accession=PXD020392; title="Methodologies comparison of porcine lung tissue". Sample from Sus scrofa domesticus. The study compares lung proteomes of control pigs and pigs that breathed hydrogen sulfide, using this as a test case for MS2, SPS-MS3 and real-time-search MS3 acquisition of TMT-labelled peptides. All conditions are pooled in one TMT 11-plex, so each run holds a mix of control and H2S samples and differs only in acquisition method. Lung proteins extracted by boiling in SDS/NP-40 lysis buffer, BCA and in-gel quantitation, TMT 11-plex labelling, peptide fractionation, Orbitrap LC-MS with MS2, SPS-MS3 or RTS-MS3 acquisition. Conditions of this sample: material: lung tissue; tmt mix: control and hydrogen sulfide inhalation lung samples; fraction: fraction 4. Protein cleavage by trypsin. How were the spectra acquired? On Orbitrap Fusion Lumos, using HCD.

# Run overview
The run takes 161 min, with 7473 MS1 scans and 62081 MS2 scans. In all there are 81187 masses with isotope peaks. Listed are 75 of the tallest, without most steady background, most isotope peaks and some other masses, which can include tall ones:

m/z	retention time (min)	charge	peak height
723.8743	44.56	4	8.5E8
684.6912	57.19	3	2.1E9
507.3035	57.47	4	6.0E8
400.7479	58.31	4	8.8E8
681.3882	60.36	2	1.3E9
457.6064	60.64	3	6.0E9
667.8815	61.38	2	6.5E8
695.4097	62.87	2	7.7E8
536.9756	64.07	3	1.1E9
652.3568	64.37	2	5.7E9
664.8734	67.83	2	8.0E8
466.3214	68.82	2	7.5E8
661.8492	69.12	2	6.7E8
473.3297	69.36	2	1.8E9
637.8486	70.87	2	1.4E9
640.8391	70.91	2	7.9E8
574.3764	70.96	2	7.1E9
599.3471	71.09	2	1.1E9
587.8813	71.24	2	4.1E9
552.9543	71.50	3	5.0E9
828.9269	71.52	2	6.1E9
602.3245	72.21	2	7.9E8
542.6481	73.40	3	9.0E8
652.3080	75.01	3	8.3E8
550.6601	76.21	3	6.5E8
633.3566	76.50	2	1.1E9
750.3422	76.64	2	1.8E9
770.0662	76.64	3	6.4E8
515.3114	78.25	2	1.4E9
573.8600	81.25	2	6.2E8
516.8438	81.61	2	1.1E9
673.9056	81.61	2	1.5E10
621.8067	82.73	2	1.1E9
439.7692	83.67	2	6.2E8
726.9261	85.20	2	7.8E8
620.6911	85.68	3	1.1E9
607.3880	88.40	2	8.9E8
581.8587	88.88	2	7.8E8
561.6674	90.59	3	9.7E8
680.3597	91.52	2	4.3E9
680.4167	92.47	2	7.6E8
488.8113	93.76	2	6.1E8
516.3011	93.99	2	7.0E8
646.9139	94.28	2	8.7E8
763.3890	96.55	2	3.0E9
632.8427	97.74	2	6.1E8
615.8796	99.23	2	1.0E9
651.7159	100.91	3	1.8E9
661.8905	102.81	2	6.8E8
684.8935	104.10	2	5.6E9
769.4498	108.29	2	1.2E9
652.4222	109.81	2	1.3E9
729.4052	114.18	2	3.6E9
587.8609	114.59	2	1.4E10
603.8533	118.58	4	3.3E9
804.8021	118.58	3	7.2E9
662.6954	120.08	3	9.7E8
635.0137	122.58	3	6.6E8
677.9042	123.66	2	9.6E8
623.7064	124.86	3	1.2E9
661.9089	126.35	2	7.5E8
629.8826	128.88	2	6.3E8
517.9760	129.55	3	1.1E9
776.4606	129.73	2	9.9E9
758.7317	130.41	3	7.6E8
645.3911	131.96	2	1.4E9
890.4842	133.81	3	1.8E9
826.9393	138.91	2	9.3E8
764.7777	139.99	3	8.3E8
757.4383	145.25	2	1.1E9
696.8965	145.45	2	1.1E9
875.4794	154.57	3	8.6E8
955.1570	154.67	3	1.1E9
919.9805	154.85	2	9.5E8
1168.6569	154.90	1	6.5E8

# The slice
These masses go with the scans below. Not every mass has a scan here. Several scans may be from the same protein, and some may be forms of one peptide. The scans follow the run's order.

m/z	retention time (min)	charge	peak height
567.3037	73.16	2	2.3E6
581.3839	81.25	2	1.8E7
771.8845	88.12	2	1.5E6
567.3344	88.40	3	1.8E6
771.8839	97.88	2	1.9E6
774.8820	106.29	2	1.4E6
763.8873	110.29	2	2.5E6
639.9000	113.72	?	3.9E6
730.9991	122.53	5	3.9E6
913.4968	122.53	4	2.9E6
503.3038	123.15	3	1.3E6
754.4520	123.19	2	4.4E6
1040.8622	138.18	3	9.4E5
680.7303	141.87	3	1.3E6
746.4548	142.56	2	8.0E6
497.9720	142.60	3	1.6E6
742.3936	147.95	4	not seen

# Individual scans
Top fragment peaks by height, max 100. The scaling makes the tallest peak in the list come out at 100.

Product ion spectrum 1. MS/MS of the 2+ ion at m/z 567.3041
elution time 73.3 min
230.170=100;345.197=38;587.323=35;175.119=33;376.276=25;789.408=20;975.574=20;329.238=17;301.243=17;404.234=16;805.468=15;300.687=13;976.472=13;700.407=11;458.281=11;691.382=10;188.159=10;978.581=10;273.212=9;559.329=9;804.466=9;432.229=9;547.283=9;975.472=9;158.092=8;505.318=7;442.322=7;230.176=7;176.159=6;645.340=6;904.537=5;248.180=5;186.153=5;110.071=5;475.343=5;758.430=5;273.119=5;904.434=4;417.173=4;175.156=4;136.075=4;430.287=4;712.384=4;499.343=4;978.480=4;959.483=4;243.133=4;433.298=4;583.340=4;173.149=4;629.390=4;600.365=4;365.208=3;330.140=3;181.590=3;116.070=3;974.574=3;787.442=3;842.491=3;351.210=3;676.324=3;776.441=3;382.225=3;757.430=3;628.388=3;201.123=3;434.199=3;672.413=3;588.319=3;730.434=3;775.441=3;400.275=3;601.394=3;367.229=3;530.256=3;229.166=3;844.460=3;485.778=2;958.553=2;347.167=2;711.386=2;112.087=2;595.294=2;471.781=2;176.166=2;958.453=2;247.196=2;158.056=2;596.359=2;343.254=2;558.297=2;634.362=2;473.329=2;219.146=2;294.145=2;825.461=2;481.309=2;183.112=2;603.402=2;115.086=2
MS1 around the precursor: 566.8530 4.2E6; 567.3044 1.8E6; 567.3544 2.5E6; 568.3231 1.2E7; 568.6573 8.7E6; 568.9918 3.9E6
Putative peptide: [TMT6plex]-DLELSGDR [almost certain, 99%]
Assigned peaks:
R-NH3 immonium: 112.087
y1-NH3: 158.092
y1: 175.119
cleaved tag: 230.170
y2-NH3: 273.119
y3-NH3: 330.140
b1: 345.197
y3: 347.167
y4-NH3: 417.173
a2: 430.287
y4: 434.199
b2: 458.281
y5-NH3: 530.256
y5: 547.283
p-H2O^2: 558.297
a3: 559.329
b3: 587.323
a4: 672.413
y6: 676.324
b4: 700.407
b5: 787.442
y7: 789.408
b6: 844.460
b7: 959.483

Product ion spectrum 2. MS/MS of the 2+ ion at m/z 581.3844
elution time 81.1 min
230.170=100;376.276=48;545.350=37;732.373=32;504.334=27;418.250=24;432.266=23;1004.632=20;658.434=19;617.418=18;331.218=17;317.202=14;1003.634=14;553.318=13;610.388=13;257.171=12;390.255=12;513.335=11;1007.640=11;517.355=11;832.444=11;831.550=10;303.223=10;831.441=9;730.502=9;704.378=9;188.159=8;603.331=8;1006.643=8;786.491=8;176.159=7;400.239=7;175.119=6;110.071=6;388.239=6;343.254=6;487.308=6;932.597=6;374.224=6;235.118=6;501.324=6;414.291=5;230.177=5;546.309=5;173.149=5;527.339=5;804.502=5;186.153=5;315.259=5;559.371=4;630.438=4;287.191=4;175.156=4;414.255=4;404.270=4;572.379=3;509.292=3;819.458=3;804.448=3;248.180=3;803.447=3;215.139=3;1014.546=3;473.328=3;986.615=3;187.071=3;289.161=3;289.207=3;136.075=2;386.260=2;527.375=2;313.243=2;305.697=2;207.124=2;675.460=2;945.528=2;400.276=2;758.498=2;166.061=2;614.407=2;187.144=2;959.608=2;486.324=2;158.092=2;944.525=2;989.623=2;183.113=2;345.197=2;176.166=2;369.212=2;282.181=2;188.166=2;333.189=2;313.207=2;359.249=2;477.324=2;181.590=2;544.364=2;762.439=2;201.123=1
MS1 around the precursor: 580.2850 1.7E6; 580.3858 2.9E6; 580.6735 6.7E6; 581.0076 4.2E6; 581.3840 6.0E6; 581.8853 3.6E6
Putative peptide: unidentified

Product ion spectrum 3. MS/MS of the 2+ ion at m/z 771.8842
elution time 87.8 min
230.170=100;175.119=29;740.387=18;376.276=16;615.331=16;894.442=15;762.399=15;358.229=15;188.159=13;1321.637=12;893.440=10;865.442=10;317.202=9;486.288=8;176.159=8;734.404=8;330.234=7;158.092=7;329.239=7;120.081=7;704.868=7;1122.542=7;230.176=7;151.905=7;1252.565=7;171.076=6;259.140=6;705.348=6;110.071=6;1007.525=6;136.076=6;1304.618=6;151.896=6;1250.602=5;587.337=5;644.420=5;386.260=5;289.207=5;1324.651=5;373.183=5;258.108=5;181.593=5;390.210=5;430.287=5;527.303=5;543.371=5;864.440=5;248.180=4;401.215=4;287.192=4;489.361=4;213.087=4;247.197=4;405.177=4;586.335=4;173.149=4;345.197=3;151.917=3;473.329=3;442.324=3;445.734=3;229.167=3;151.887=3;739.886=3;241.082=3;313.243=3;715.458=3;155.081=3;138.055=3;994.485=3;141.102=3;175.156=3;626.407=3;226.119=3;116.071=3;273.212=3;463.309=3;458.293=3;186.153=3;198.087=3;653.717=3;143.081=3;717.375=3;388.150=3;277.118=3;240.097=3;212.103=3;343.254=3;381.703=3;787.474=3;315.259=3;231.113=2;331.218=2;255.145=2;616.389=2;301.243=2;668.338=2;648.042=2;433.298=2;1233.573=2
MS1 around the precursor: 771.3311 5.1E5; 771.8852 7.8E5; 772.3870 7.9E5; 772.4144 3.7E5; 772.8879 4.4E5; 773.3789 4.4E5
Putative peptide: [TMT6plex]-QQEFMLM[Oxidation]NTR [highly likely, 90%]; alternatively [TMT6plex]-QQEFM[Oxidation]LMNTR [less likely, 10%]
Positional isomers that this scan does not fully resolve.
Assigned peaks for the leading candidate:
F immonium: 120.081
y1-NH3: 158.092
y1: 175.119
cleaved tag: 230.170
y2-NH3: 259.140
a1: 330.234
b1: 358.229
y3-NH3: 373.183
y3: 390.210
internal-QEF: 405.177
a2: 458.293
b2: 486.288
y5-CH4SO: 586.335
a3: 587.337
b3: 615.331
y6-CH4SO: 717.375
a4: 734.404
p-CH4SO^2: 739.886
b4: 762.399
y7-CH4SO: 864.440
a5: 865.442
b5: 893.440

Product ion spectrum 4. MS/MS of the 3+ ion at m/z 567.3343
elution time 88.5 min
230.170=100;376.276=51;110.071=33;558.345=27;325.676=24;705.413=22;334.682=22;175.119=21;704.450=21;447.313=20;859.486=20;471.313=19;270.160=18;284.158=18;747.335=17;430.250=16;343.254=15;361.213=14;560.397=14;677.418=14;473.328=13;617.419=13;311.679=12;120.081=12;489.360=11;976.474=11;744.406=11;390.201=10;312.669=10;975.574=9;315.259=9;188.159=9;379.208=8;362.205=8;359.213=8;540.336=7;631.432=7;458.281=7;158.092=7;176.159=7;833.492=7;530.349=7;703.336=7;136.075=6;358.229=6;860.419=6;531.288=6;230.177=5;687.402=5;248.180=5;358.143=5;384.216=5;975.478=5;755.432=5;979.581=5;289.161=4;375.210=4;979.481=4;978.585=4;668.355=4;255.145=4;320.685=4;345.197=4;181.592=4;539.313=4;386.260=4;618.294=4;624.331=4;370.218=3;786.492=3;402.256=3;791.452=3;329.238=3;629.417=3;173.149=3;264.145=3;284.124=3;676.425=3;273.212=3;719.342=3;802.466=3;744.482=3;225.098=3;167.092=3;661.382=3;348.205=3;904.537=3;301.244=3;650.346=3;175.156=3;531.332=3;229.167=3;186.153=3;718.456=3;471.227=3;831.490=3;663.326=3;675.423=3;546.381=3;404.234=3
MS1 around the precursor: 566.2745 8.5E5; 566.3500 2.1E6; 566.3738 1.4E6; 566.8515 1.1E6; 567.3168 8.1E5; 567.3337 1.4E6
Putative peptide: [TMT6plex]-LQSFPGHSGAIK[TMT6plex] [almost certain, 99%]
Assigned peaks:
H immonium: 110.071
F immonium: 120.081
cleaved tag: 230.170
a1: 315.259
b1: 343.254
y1: 376.276
b2: 471.313
y2: 489.360
a3: 530.349
b3-H2O: 540.336
b3: 558.345
y3: 560.397
y4: 617.419
a4: 677.418
b4-H2O: 687.402
y5: 704.450
b4: 705.413
b5: 802.466
a6: 831.490
b6: 859.486

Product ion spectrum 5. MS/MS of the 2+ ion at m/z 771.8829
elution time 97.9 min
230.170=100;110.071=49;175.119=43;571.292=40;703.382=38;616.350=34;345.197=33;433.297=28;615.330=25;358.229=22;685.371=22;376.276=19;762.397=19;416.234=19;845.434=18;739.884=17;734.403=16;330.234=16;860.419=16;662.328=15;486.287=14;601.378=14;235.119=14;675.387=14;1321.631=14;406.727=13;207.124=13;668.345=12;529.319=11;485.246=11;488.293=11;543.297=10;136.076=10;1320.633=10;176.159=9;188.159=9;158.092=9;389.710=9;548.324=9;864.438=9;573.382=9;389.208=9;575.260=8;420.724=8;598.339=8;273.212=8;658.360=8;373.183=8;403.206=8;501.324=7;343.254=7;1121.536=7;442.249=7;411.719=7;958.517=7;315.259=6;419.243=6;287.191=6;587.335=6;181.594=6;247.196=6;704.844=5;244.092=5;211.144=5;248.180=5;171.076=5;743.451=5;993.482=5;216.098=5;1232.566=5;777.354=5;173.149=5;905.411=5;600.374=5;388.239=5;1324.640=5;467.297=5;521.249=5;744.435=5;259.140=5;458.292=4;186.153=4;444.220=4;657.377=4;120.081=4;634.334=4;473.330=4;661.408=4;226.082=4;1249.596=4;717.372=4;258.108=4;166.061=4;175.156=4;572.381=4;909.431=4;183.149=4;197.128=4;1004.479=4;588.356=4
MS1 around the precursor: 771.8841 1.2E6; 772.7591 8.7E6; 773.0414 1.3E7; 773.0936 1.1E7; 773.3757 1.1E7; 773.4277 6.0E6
The same precursor as scan 3, but 10 min later. A modification may sit on another residue here, which would move the fragments between the two sites. Recurring here: that scan's b1, b2, b3, b4 and y1.
Putative peptide: [TMT6plex]-QQEFM[Oxidation]LMNTR [almost certain, 99%]
Assigned peaks:
F immonium: 120.081
y1-NH3: 158.092
y1: 175.119
cleaved tag: 230.170
y2-NH3: 259.140
a1: 330.234
b1: 358.229
y3-NH3: 373.183
a2: 458.292
b2: 486.287
y4: 521.249
a3: 587.335
b3: 615.330
y5: 634.334
y6-CH4SO: 717.372
a4: 734.403
p-CH4SO^2: 739.884
b4: 762.397
b5-CH4SO: 845.434
y7-CH4SO: 864.438
b5: 909.431
b6-CH4SO: 958.517
y8-CH4SO: 993.482
y9-CH4SO: 1121.536
b8-H2O: 1249.596

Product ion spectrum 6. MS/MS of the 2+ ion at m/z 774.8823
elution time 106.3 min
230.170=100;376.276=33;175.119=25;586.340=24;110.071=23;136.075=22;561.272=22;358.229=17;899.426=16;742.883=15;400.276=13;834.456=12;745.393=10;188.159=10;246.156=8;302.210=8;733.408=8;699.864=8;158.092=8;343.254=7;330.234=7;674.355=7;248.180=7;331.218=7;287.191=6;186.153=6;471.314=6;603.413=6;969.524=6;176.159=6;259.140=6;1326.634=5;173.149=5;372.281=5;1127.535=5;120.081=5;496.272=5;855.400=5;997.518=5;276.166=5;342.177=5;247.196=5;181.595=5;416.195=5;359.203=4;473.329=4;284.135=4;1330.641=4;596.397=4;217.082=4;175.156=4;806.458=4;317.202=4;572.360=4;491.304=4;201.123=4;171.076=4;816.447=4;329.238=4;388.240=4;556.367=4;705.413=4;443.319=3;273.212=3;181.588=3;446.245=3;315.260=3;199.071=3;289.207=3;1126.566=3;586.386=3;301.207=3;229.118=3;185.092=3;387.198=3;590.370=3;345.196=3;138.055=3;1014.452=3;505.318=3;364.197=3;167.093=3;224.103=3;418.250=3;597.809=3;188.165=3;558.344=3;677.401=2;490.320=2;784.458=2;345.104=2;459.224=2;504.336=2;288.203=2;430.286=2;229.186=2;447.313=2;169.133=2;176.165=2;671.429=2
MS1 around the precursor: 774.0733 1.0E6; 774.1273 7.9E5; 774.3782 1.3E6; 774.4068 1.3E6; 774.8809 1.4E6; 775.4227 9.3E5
Putative peptide: [TMT6plex]-QLDFTYEM[Oxidation]TR [almost certain, 99%]
Assigned peaks:
F immonium: 120.081
Y immonium: 136.075
y1-NH3: 158.092
y1: 175.119
cleaved tag: 230.170
y2-NH3: 259.140
y2: 276.166
a1: 330.234
b1: 358.229
y3-CH4SO: 359.203
a2: 443.319
b2: 471.314
a3: 558.344
b3: 586.340
a4: 705.413
b4: 733.408
p-CH4SO^2: 742.883
a5: 806.458
b5-H2O: 816.447
b5: 834.456
y7-CH4SO: 899.426
a6: 969.524
b6: 997.518
y8-CH4SO: 1014.452
b7: 1126.566
y9-CH4SO: 1127.535

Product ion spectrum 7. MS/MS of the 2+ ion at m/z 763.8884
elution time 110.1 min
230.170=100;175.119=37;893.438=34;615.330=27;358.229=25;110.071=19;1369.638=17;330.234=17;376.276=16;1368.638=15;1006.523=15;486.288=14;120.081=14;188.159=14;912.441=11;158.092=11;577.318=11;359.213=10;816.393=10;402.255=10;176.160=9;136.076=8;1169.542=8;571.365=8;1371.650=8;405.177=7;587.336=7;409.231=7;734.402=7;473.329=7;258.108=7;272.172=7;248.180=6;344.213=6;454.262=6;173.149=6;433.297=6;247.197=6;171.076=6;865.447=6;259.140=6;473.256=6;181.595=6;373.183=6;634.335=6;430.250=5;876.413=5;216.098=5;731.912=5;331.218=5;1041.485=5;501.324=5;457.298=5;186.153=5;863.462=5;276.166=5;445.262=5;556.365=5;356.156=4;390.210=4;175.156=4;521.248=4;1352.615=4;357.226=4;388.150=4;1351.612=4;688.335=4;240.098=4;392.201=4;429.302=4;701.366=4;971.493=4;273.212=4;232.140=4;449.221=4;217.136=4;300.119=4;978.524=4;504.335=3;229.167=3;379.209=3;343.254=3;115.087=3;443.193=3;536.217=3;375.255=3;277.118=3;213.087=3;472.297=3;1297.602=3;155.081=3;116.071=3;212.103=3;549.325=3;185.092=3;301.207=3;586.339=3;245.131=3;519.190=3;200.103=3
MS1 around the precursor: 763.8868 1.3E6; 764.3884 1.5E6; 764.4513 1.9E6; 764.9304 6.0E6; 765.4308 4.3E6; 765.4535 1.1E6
Relative to scan 5, the neutral mass is about 15.99 Da lighter. The peaks in common include scan 5's b1, b2, b3, y1, y4 and y5. Shifted by that mass: scan 5's b5 to 893.438.
Putative peptide: [TMT6plex]-QQEFMLMNTR [almost certain, 99%]
Assigned peaks:
F immonium: 120.081
y1-NH3: 158.092
y1: 175.119
cleaved tag: 230.170
y2-NH3: 259.140
y2: 276.166
a1: 330.234
b1: 358.229
y3-NH3: 373.183
y3: 390.210
internal-FML: 392.201
internal-QEF: 405.177
b2: 486.288
y4: 521.248
internal-QEFM: 536.217
a3: 587.336
b3: 615.330
y5: 634.335
a5: 865.447
b5-NH3: 876.413
b5: 893.438
y7: 912.441
a6: 978.524
b6: 1006.523
y8: 1041.485
y9: 1169.542

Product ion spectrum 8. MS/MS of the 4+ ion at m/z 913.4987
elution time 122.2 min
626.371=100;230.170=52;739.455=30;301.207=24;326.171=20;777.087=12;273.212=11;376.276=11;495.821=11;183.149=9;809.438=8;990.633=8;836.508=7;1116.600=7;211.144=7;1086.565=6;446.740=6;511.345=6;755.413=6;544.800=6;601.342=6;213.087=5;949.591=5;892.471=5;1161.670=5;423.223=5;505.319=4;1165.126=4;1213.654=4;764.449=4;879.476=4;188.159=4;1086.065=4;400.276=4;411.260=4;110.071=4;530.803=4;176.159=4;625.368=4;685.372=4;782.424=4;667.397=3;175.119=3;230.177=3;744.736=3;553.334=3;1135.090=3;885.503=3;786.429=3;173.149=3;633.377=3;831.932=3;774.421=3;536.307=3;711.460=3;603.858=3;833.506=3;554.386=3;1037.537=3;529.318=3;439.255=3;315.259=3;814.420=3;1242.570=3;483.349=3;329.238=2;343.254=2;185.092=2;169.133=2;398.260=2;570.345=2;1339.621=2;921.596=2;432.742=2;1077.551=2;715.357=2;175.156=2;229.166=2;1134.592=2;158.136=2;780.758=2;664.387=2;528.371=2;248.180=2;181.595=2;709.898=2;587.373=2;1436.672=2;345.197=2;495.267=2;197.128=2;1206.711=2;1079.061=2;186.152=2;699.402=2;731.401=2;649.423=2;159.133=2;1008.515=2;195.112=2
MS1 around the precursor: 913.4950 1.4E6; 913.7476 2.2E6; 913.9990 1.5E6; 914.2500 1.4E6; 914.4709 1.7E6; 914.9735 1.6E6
Putative peptide: [TMT6plex]-APLDIPIPDPPPK[TMT6plex]DDEM[Oxidation]ETDK[TMT6plex]QEK[TMT6plex] [almost certain, 99%]
Assigned peaks:
internal-PL-CO: 183.149
internal-PD-CO: 185.092
internal-PP: 195.112
internal-PL: 211.144
internal-PD: 213.087
cleaved tag: 230.170
a1: 273.212
b1: 301.207
internal-PLD: 326.171
y1: 376.276
b2: 398.260
internal-PIPD: 423.223
internal-PLDI: 439.255
a3: 483.349
y4^2: 495.821
y2: 505.319
b3: 511.345
internal-PLDIP: 536.307
y5^2: 553.334
internal-PK[TMT6plex]D: 570.345
y6^2: 603.858
b4: 626.371
y3: 633.377
internal-PPPK[TMT6plex]: 649.423
internal-PPK[TMT6plex]D: 667.397
internal-PK[TMT6plex]DD: 685.372
a5: 711.460
b5: 739.455
internal-PPPK[TMT6plex]D: 764.449
internal-PPK[TMT6plex]DD: 782.424
b6: 836.508
internal-PPPK[TMT6plex]DD: 879.476
a7: 921.596
b7: 949.591
y4: 990.633
b9: 1161.670
y6: 1206.711

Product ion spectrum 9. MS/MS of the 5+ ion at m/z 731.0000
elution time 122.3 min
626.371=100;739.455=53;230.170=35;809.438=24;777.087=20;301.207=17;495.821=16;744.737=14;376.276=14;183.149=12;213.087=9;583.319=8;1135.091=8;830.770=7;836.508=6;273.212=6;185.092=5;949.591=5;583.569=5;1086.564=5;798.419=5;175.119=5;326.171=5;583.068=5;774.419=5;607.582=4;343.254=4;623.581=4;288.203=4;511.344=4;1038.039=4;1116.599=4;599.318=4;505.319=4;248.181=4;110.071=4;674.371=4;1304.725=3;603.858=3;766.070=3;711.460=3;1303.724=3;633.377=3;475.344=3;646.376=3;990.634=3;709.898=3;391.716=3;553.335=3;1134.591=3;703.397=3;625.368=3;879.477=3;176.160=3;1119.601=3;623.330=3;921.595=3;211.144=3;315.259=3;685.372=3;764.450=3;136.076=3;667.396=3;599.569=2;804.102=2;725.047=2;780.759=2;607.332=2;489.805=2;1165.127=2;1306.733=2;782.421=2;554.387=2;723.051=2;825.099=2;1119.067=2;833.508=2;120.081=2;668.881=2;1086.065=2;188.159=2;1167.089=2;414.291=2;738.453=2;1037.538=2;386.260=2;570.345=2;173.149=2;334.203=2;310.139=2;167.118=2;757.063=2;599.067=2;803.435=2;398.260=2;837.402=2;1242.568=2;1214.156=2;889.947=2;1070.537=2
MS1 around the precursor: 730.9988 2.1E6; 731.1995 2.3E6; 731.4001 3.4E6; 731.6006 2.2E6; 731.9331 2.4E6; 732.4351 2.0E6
Same neutral mass as scan 8, in a different charge state and at about the same time. Shared peaks include that scan's b7, y1, y2, y3, y4, y4^2, y5^2 and y6^2.
Putative peptide: [TMT6plex]-APLDIPIPDPPPK[TMT6plex]DDEM[Oxidation]ETDK[TMT6plex]QEK[TMT6plex] [almost certain, 98%]
Assigned peaks:
internal-PL-CO: 183.149
internal-PD-CO: 185.092
internal-PL: 211.144
internal-PD: 213.087
cleaved tag: 230.170
a1: 273.212
b1: 301.207
internal-PDP: 310.139
internal-PLD: 326.171
y1: 376.276
b2: 398.260
y4^2: 495.821
y2: 505.319
b3: 511.344
y5^2: 553.335
internal-PK[TMT6plex]D: 570.345
y6^2: 603.858
b4: 626.371
y3: 633.377
internal-PPK[TMT6plex]D: 667.396
internal-PK[TMT6plex]DD: 685.372
a5: 711.460
b5: 739.455
internal-PPPK[TMT6plex]D: 764.450
y13^3: 766.070
internal-PPK[TMT6plex]DD: 782.421
y14^3: 798.419
y15^3: 830.770
b6: 836.508
internal-PPPK[TMT6plex]DD: 879.477
a7: 921.595
b7: 949.591
y4: 990.634

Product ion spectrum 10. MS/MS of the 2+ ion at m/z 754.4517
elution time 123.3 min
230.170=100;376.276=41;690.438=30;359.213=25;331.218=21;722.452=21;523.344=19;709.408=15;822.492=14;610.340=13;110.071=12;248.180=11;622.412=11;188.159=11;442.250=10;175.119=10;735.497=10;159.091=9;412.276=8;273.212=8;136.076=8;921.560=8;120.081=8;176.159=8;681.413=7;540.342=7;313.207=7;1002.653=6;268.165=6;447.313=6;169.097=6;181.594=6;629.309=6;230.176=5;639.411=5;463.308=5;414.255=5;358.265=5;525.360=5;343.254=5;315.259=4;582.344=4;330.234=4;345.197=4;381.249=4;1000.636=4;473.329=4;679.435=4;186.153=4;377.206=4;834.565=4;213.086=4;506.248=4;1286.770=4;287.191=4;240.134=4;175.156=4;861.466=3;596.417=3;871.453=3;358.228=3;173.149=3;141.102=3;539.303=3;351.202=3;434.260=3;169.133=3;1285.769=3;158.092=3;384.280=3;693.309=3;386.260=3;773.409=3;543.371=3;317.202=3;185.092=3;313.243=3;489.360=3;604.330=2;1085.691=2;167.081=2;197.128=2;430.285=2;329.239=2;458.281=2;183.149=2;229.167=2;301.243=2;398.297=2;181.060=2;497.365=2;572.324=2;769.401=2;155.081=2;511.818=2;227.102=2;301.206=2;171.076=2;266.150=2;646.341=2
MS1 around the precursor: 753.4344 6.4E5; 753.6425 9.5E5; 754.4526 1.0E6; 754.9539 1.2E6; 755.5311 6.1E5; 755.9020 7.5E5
Putative peptide: [TMT6plex]-EM[Oxidation]PAVLVFK[TMT6plex] [almost certain, 99%]
Assigned peaks:
F immonium: 120.081
cleaved tag: 230.170
internal-PAV: 268.165
a1: 331.218
y1-H2O: 358.265
b1: 359.213
y1: 376.276
internal-PAVL: 381.249
b2-CH4SO: 442.250
b2: 506.248
y2: 523.344
b3-CH4SO: 539.303
b4-CH4SO: 610.340
y3: 622.412
b5-CH4SO: 709.408
p-CH4SO^2: 722.452
y4: 735.497
b5: 773.409
b6-CH4SO: 822.492
y5: 834.565
b7-CH4SO: 921.560
y7: 1002.653
y8-CH4SO: 1085.691

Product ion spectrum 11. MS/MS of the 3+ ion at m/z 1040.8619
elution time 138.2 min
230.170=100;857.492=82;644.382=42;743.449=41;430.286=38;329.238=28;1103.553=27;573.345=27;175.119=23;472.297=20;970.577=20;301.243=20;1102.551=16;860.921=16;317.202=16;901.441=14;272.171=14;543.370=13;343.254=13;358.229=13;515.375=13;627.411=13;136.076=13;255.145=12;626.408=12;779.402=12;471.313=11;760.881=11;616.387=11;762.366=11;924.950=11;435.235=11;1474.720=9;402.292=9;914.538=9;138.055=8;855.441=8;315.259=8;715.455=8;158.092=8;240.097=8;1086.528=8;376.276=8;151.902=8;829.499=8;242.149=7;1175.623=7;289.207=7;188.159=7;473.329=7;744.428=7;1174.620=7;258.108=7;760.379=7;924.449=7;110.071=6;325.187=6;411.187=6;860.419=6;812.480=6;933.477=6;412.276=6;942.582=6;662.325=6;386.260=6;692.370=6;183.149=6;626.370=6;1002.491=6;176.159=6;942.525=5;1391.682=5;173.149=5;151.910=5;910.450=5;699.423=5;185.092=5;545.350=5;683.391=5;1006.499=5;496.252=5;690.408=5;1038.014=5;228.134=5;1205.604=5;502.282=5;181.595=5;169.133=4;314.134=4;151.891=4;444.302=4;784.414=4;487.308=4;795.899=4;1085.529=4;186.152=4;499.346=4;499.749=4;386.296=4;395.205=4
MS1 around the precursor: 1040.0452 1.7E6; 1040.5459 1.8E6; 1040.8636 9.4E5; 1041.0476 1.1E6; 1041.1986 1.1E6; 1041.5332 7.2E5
Putative peptide: [TMT6plex]-SLGC[Carbamidomethyl]DRPINYNAEQVGAILQQEYPR [almost certain, 99%]
Assigned peaks:
Y immonium: 136.076
y1-NH3: 158.092
y1: 175.119
internal-VGA: 228.134
cleaved tag: 230.170
internal-GAI: 242.149
y2-NH3: 255.145
y2: 272.171
a1: 289.207
b1: 317.202
internal-PIN: 325.187
a2: 402.292
b2-H2O: 412.276
b2: 430.286
y3: 435.235
b3: 487.308
b7-NH3^2: 499.749
y12-H2O^2: 692.370
b11^2: 760.379
b11^2 iso1: 760.881
b5: 762.366
b12^2: 795.899
b13^2: 860.419
b6-NH3: 901.441
b14^2: 924.449
b14^2 iso1: 924.950
y7: 933.477
b16^2: 1002.491
b17^2: 1038.014
y10: 1174.620
y10 iso1: 1175.623
Looks chimeric with: [TMT6plex]-VTIM[Oxidation]WTPPESPVTGYR (2+), giving y3 395.205, y4 496.252, b3 543.370, b4 690.408, y7 779.402, y10 1102.551

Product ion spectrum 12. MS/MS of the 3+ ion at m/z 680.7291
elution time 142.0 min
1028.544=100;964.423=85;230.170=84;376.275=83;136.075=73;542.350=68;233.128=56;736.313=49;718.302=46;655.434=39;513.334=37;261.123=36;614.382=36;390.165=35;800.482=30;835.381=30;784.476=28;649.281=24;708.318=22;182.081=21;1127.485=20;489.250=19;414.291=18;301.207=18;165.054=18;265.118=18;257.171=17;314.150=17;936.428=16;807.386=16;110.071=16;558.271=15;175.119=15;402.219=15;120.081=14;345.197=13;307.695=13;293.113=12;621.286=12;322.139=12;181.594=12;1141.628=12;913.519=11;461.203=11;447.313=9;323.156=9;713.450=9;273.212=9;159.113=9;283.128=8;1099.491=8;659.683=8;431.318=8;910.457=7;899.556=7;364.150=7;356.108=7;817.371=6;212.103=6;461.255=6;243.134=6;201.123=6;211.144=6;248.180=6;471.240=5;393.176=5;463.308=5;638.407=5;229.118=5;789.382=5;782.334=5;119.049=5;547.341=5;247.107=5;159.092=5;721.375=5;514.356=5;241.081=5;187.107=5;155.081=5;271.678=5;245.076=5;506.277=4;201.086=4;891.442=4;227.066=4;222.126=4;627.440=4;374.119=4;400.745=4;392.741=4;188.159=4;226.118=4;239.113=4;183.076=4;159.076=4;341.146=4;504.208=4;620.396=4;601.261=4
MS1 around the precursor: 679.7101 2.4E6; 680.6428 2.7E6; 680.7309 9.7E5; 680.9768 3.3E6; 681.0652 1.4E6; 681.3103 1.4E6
Putative peptide: [TMT6plex]-ALQLEEDIVSVTHK[TMT6plex] [almost certain, 99%]
Assigned peaks:
H immonium: 110.071
cleaved tag: 230.170
y2^2: 257.171
a1: 273.212
b1: 301.207
y3^2: 307.695
internal-EED-H2O: 356.108
internal-EED: 374.119
y1: 376.275
y5^2: 400.745
b2: 414.291
y2: 513.334
a3: 514.356
b3: 542.350
y3: 614.382
a4: 627.440
b4-NH3: 638.407
b4: 655.434
y4: 713.450
b5: 784.476
y5: 800.482
y6: 899.556
b6: 913.519
b7: 1028.544
b8: 1141.628

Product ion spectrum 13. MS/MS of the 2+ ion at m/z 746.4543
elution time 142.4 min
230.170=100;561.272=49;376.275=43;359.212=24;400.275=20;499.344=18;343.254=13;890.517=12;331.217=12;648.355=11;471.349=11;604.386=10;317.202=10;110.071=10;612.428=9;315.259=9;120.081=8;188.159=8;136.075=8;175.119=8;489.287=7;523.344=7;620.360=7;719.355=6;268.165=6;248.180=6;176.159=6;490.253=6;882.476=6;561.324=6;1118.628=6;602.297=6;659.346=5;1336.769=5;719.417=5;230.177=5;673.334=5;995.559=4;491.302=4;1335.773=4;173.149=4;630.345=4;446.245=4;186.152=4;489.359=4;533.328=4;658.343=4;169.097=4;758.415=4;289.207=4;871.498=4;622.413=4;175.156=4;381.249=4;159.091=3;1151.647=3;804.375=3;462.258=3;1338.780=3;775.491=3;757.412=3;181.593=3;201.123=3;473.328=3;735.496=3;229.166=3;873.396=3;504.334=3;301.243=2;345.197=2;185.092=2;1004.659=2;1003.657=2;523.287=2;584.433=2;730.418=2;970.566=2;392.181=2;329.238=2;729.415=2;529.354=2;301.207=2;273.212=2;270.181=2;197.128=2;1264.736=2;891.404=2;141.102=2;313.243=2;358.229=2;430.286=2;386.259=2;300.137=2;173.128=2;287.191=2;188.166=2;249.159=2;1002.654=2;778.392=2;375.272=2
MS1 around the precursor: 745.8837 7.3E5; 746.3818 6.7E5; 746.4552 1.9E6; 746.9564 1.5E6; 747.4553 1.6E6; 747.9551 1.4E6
Against scan 10, the neutral mass is about 15.99 Da lighter. Recurring here: scan 10's b1, y1, y2, y3, y4 and y7. Moved by the same mass: that scan's b2 to 490.253, b5 to 757.412.
Putative peptide: [TMT6plex]-EMPAVLVFK[TMT6plex] [almost certain, 99%]
Assigned peaks:
F immonium: 120.081
cleaved tag: 230.170
a1: 331.217
b1: 359.212
y1: 376.275
a2: 462.258
b2: 490.253
y2: 523.344
y3: 622.413
a4: 630.345
b4: 658.343
a5: 729.415
y4: 735.496
b5: 757.412
y7: 1002.654
Looks chimeric with: [TMT6plex]-LGVLYDLDK[TMT6plex] (2+), giving b2 400.275, y2 491.302, b3 499.344, y3 604.386, b4 612.428, y4 719.417, b5 775.491, y5 882.476, b6 890.517, y6 995.559, b8 1118.628, y8 1151.647

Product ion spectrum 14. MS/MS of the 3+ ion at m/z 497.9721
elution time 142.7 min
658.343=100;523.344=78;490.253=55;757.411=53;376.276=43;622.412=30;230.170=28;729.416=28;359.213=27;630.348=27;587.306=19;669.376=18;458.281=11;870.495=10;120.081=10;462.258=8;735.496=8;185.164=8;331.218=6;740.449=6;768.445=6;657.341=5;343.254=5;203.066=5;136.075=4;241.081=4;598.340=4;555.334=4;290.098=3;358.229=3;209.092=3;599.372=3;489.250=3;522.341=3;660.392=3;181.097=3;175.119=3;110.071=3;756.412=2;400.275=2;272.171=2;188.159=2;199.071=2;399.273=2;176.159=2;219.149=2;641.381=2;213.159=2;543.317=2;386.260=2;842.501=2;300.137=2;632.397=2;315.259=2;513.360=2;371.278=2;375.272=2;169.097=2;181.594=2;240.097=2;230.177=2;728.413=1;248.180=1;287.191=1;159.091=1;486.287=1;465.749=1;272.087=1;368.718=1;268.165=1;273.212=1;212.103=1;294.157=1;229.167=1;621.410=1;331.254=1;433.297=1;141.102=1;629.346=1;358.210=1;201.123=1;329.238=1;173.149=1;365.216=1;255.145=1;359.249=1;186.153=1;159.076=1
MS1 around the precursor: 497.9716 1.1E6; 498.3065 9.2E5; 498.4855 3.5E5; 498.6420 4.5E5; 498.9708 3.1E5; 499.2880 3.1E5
The same neutral mass as scan 13, in a different charge state and at about the same time. Recurring here: that scan's b1, b2, b4, b5, y1, y2, y3 and y4.
Putative peptide: [TMT6plex]-EMPAVLVFK[TMT6plex] [almost certain, 99%]
Assigned peaks:
F immonium: 120.081
internal-PA-CO: 141.102
internal-PA: 169.097
internal-VL-CO: 185.164
internal-VL: 213.159
cleaved tag: 230.170
internal-PAV: 268.165
internal-MPA: 300.137
a1: 331.218
b1: 359.213
y1-NH3: 359.249
y1: 376.276
a2: 462.258
b2: 490.253
y2: 523.344
b3: 587.306
y3: 622.412
a4: 630.348
b4: 658.343
a5: 729.416
y4: 735.496
b5: 757.411
a6: 842.501
b6: 870.495

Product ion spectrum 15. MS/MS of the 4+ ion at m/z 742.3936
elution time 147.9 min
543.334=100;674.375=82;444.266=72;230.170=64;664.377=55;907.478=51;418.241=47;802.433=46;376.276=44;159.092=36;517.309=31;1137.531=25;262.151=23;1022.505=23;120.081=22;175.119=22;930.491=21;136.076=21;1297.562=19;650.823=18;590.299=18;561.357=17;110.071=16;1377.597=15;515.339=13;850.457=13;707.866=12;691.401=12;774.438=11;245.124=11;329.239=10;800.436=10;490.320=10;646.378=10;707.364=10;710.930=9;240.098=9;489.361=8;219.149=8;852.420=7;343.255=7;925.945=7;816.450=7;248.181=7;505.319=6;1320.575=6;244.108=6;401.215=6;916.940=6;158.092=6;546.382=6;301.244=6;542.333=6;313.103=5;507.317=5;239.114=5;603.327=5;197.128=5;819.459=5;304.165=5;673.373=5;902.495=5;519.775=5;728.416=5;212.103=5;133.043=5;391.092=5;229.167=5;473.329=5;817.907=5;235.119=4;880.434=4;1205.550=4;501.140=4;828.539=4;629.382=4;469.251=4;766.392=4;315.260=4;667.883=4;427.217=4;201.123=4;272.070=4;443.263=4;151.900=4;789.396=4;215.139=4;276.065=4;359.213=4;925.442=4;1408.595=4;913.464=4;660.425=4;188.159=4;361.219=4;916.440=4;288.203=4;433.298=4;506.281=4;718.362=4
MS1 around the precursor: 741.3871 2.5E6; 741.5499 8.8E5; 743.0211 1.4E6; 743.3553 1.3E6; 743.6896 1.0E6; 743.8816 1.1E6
Putative peptide: [TMT6plex]-SASDPIHTFDLYGSEVVTGTVANK[TMT6plex] [highly likely, 90%]
Assigned peaks:
H immonium: 110.071
F immonium: 120.081
Y immonium: 136.076
cleaved tag: 230.170
y1: 376.276
b7^2: 469.251
y2: 490.320
b8^2: 519.775
y3: 561.357
b4: 590.299
b10^2: 650.823
y4: 660.425
b11^2: 707.364
b11^2 iso1: 707.866
b6: 800.436
b15-H2O^2: 916.440
b15-H2O^2 iso1: 916.940
b15^2: 925.442
b15^2 iso1: 925.945
Looks chimeric with: [TMT6plex]-VDVMQQC[Carbamidomethyl]DDGWFVGVSR (3+), giving y1 175.119, y2 262.151, y3 361.219, y4 418.241, b2 444.266, y5 517.309, b3 543.334, y6 664.377, b4 674.375, b5 802.433, y7 850.457, y8 907.478, b6 930.491, y9 1022.505, y10 1137.531, b8 1205.550, y11 1297.562, b9 1320.575, b10 1377.597

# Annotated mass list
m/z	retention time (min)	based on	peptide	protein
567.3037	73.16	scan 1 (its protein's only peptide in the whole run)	[TMT6plex]-DLELSGDR	HERPUD1 (rests on one peptide)
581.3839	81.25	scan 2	no label	-
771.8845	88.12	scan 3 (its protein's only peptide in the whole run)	[TMT6plex]-QQEFMLM[Oxidation]NTR (site uncertain)	PLGRKT (rests on one peptide)
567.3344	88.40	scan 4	[TMT6plex]-LQSFPGHSGAIK[TMT6plex]	WDR81
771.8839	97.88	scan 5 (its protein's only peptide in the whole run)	[TMT6plex]-QQEFM[Oxidation]LMNTR	PLGRKT (rests on one peptide)
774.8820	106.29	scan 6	[TMT6plex]-QLDFTYEM[Oxidation]TR	WDR81
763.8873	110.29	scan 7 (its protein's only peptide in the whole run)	[TMT6plex]-QQEFMLMNTR	PLGRKT (rests on one peptide)
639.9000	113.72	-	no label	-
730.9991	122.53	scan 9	[TMT6plex]-APLDIPIPDPPPK[TMT6plex]DDEM[Oxidation]ETDK[TMT6plex]QEK[TMT6plex]	PSME2
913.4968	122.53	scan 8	[TMT6plex]-APLDIPIPDPPPK[TMT6plex]DDEM[Oxidation]ETDK[TMT6plex]QEK[TMT6plex]	PSME2
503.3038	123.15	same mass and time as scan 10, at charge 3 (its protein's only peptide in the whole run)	[TMT6plex]-EM[Oxidation]PAVLVFK[TMT6plex]	TMX3 (rests on one peptide)
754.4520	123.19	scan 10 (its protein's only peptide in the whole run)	[TMT6plex]-EM[Oxidation]PAVLVFK[TMT6plex]	TMX3 (rests on one peptide)
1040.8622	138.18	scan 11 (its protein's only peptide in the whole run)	[TMT6plex]-SLGC[Carbamidomethyl]DRPINYNAEQVGAILQQEYPR	PTGR3 (rests on one peptide)
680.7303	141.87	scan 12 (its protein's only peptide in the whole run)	[TMT6plex]-ALQLEEDIVSVTHK[TMT6plex]	TAX1BP1 (rests on one peptide)
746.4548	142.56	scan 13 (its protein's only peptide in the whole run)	[TMT6plex]-EMPAVLVFK[TMT6plex]	TMX3 (rests on one peptide)
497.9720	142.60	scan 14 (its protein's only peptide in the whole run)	[TMT6plex]-EMPAVLVFK[TMT6plex]	TMX3 (rests on one peptide)
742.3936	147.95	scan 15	[TMT6plex]-SASDPIHTFDLYGSEVVTGTVANK[TMT6plex]	WDR81

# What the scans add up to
- Scans 4, 6 and 15: 3 peptides of WD repeat-containing protein 81 (WDR81, M3VHA7). These scans cover residues 411-420, 1645-1656 and 1871-1894 of its 1945 residues.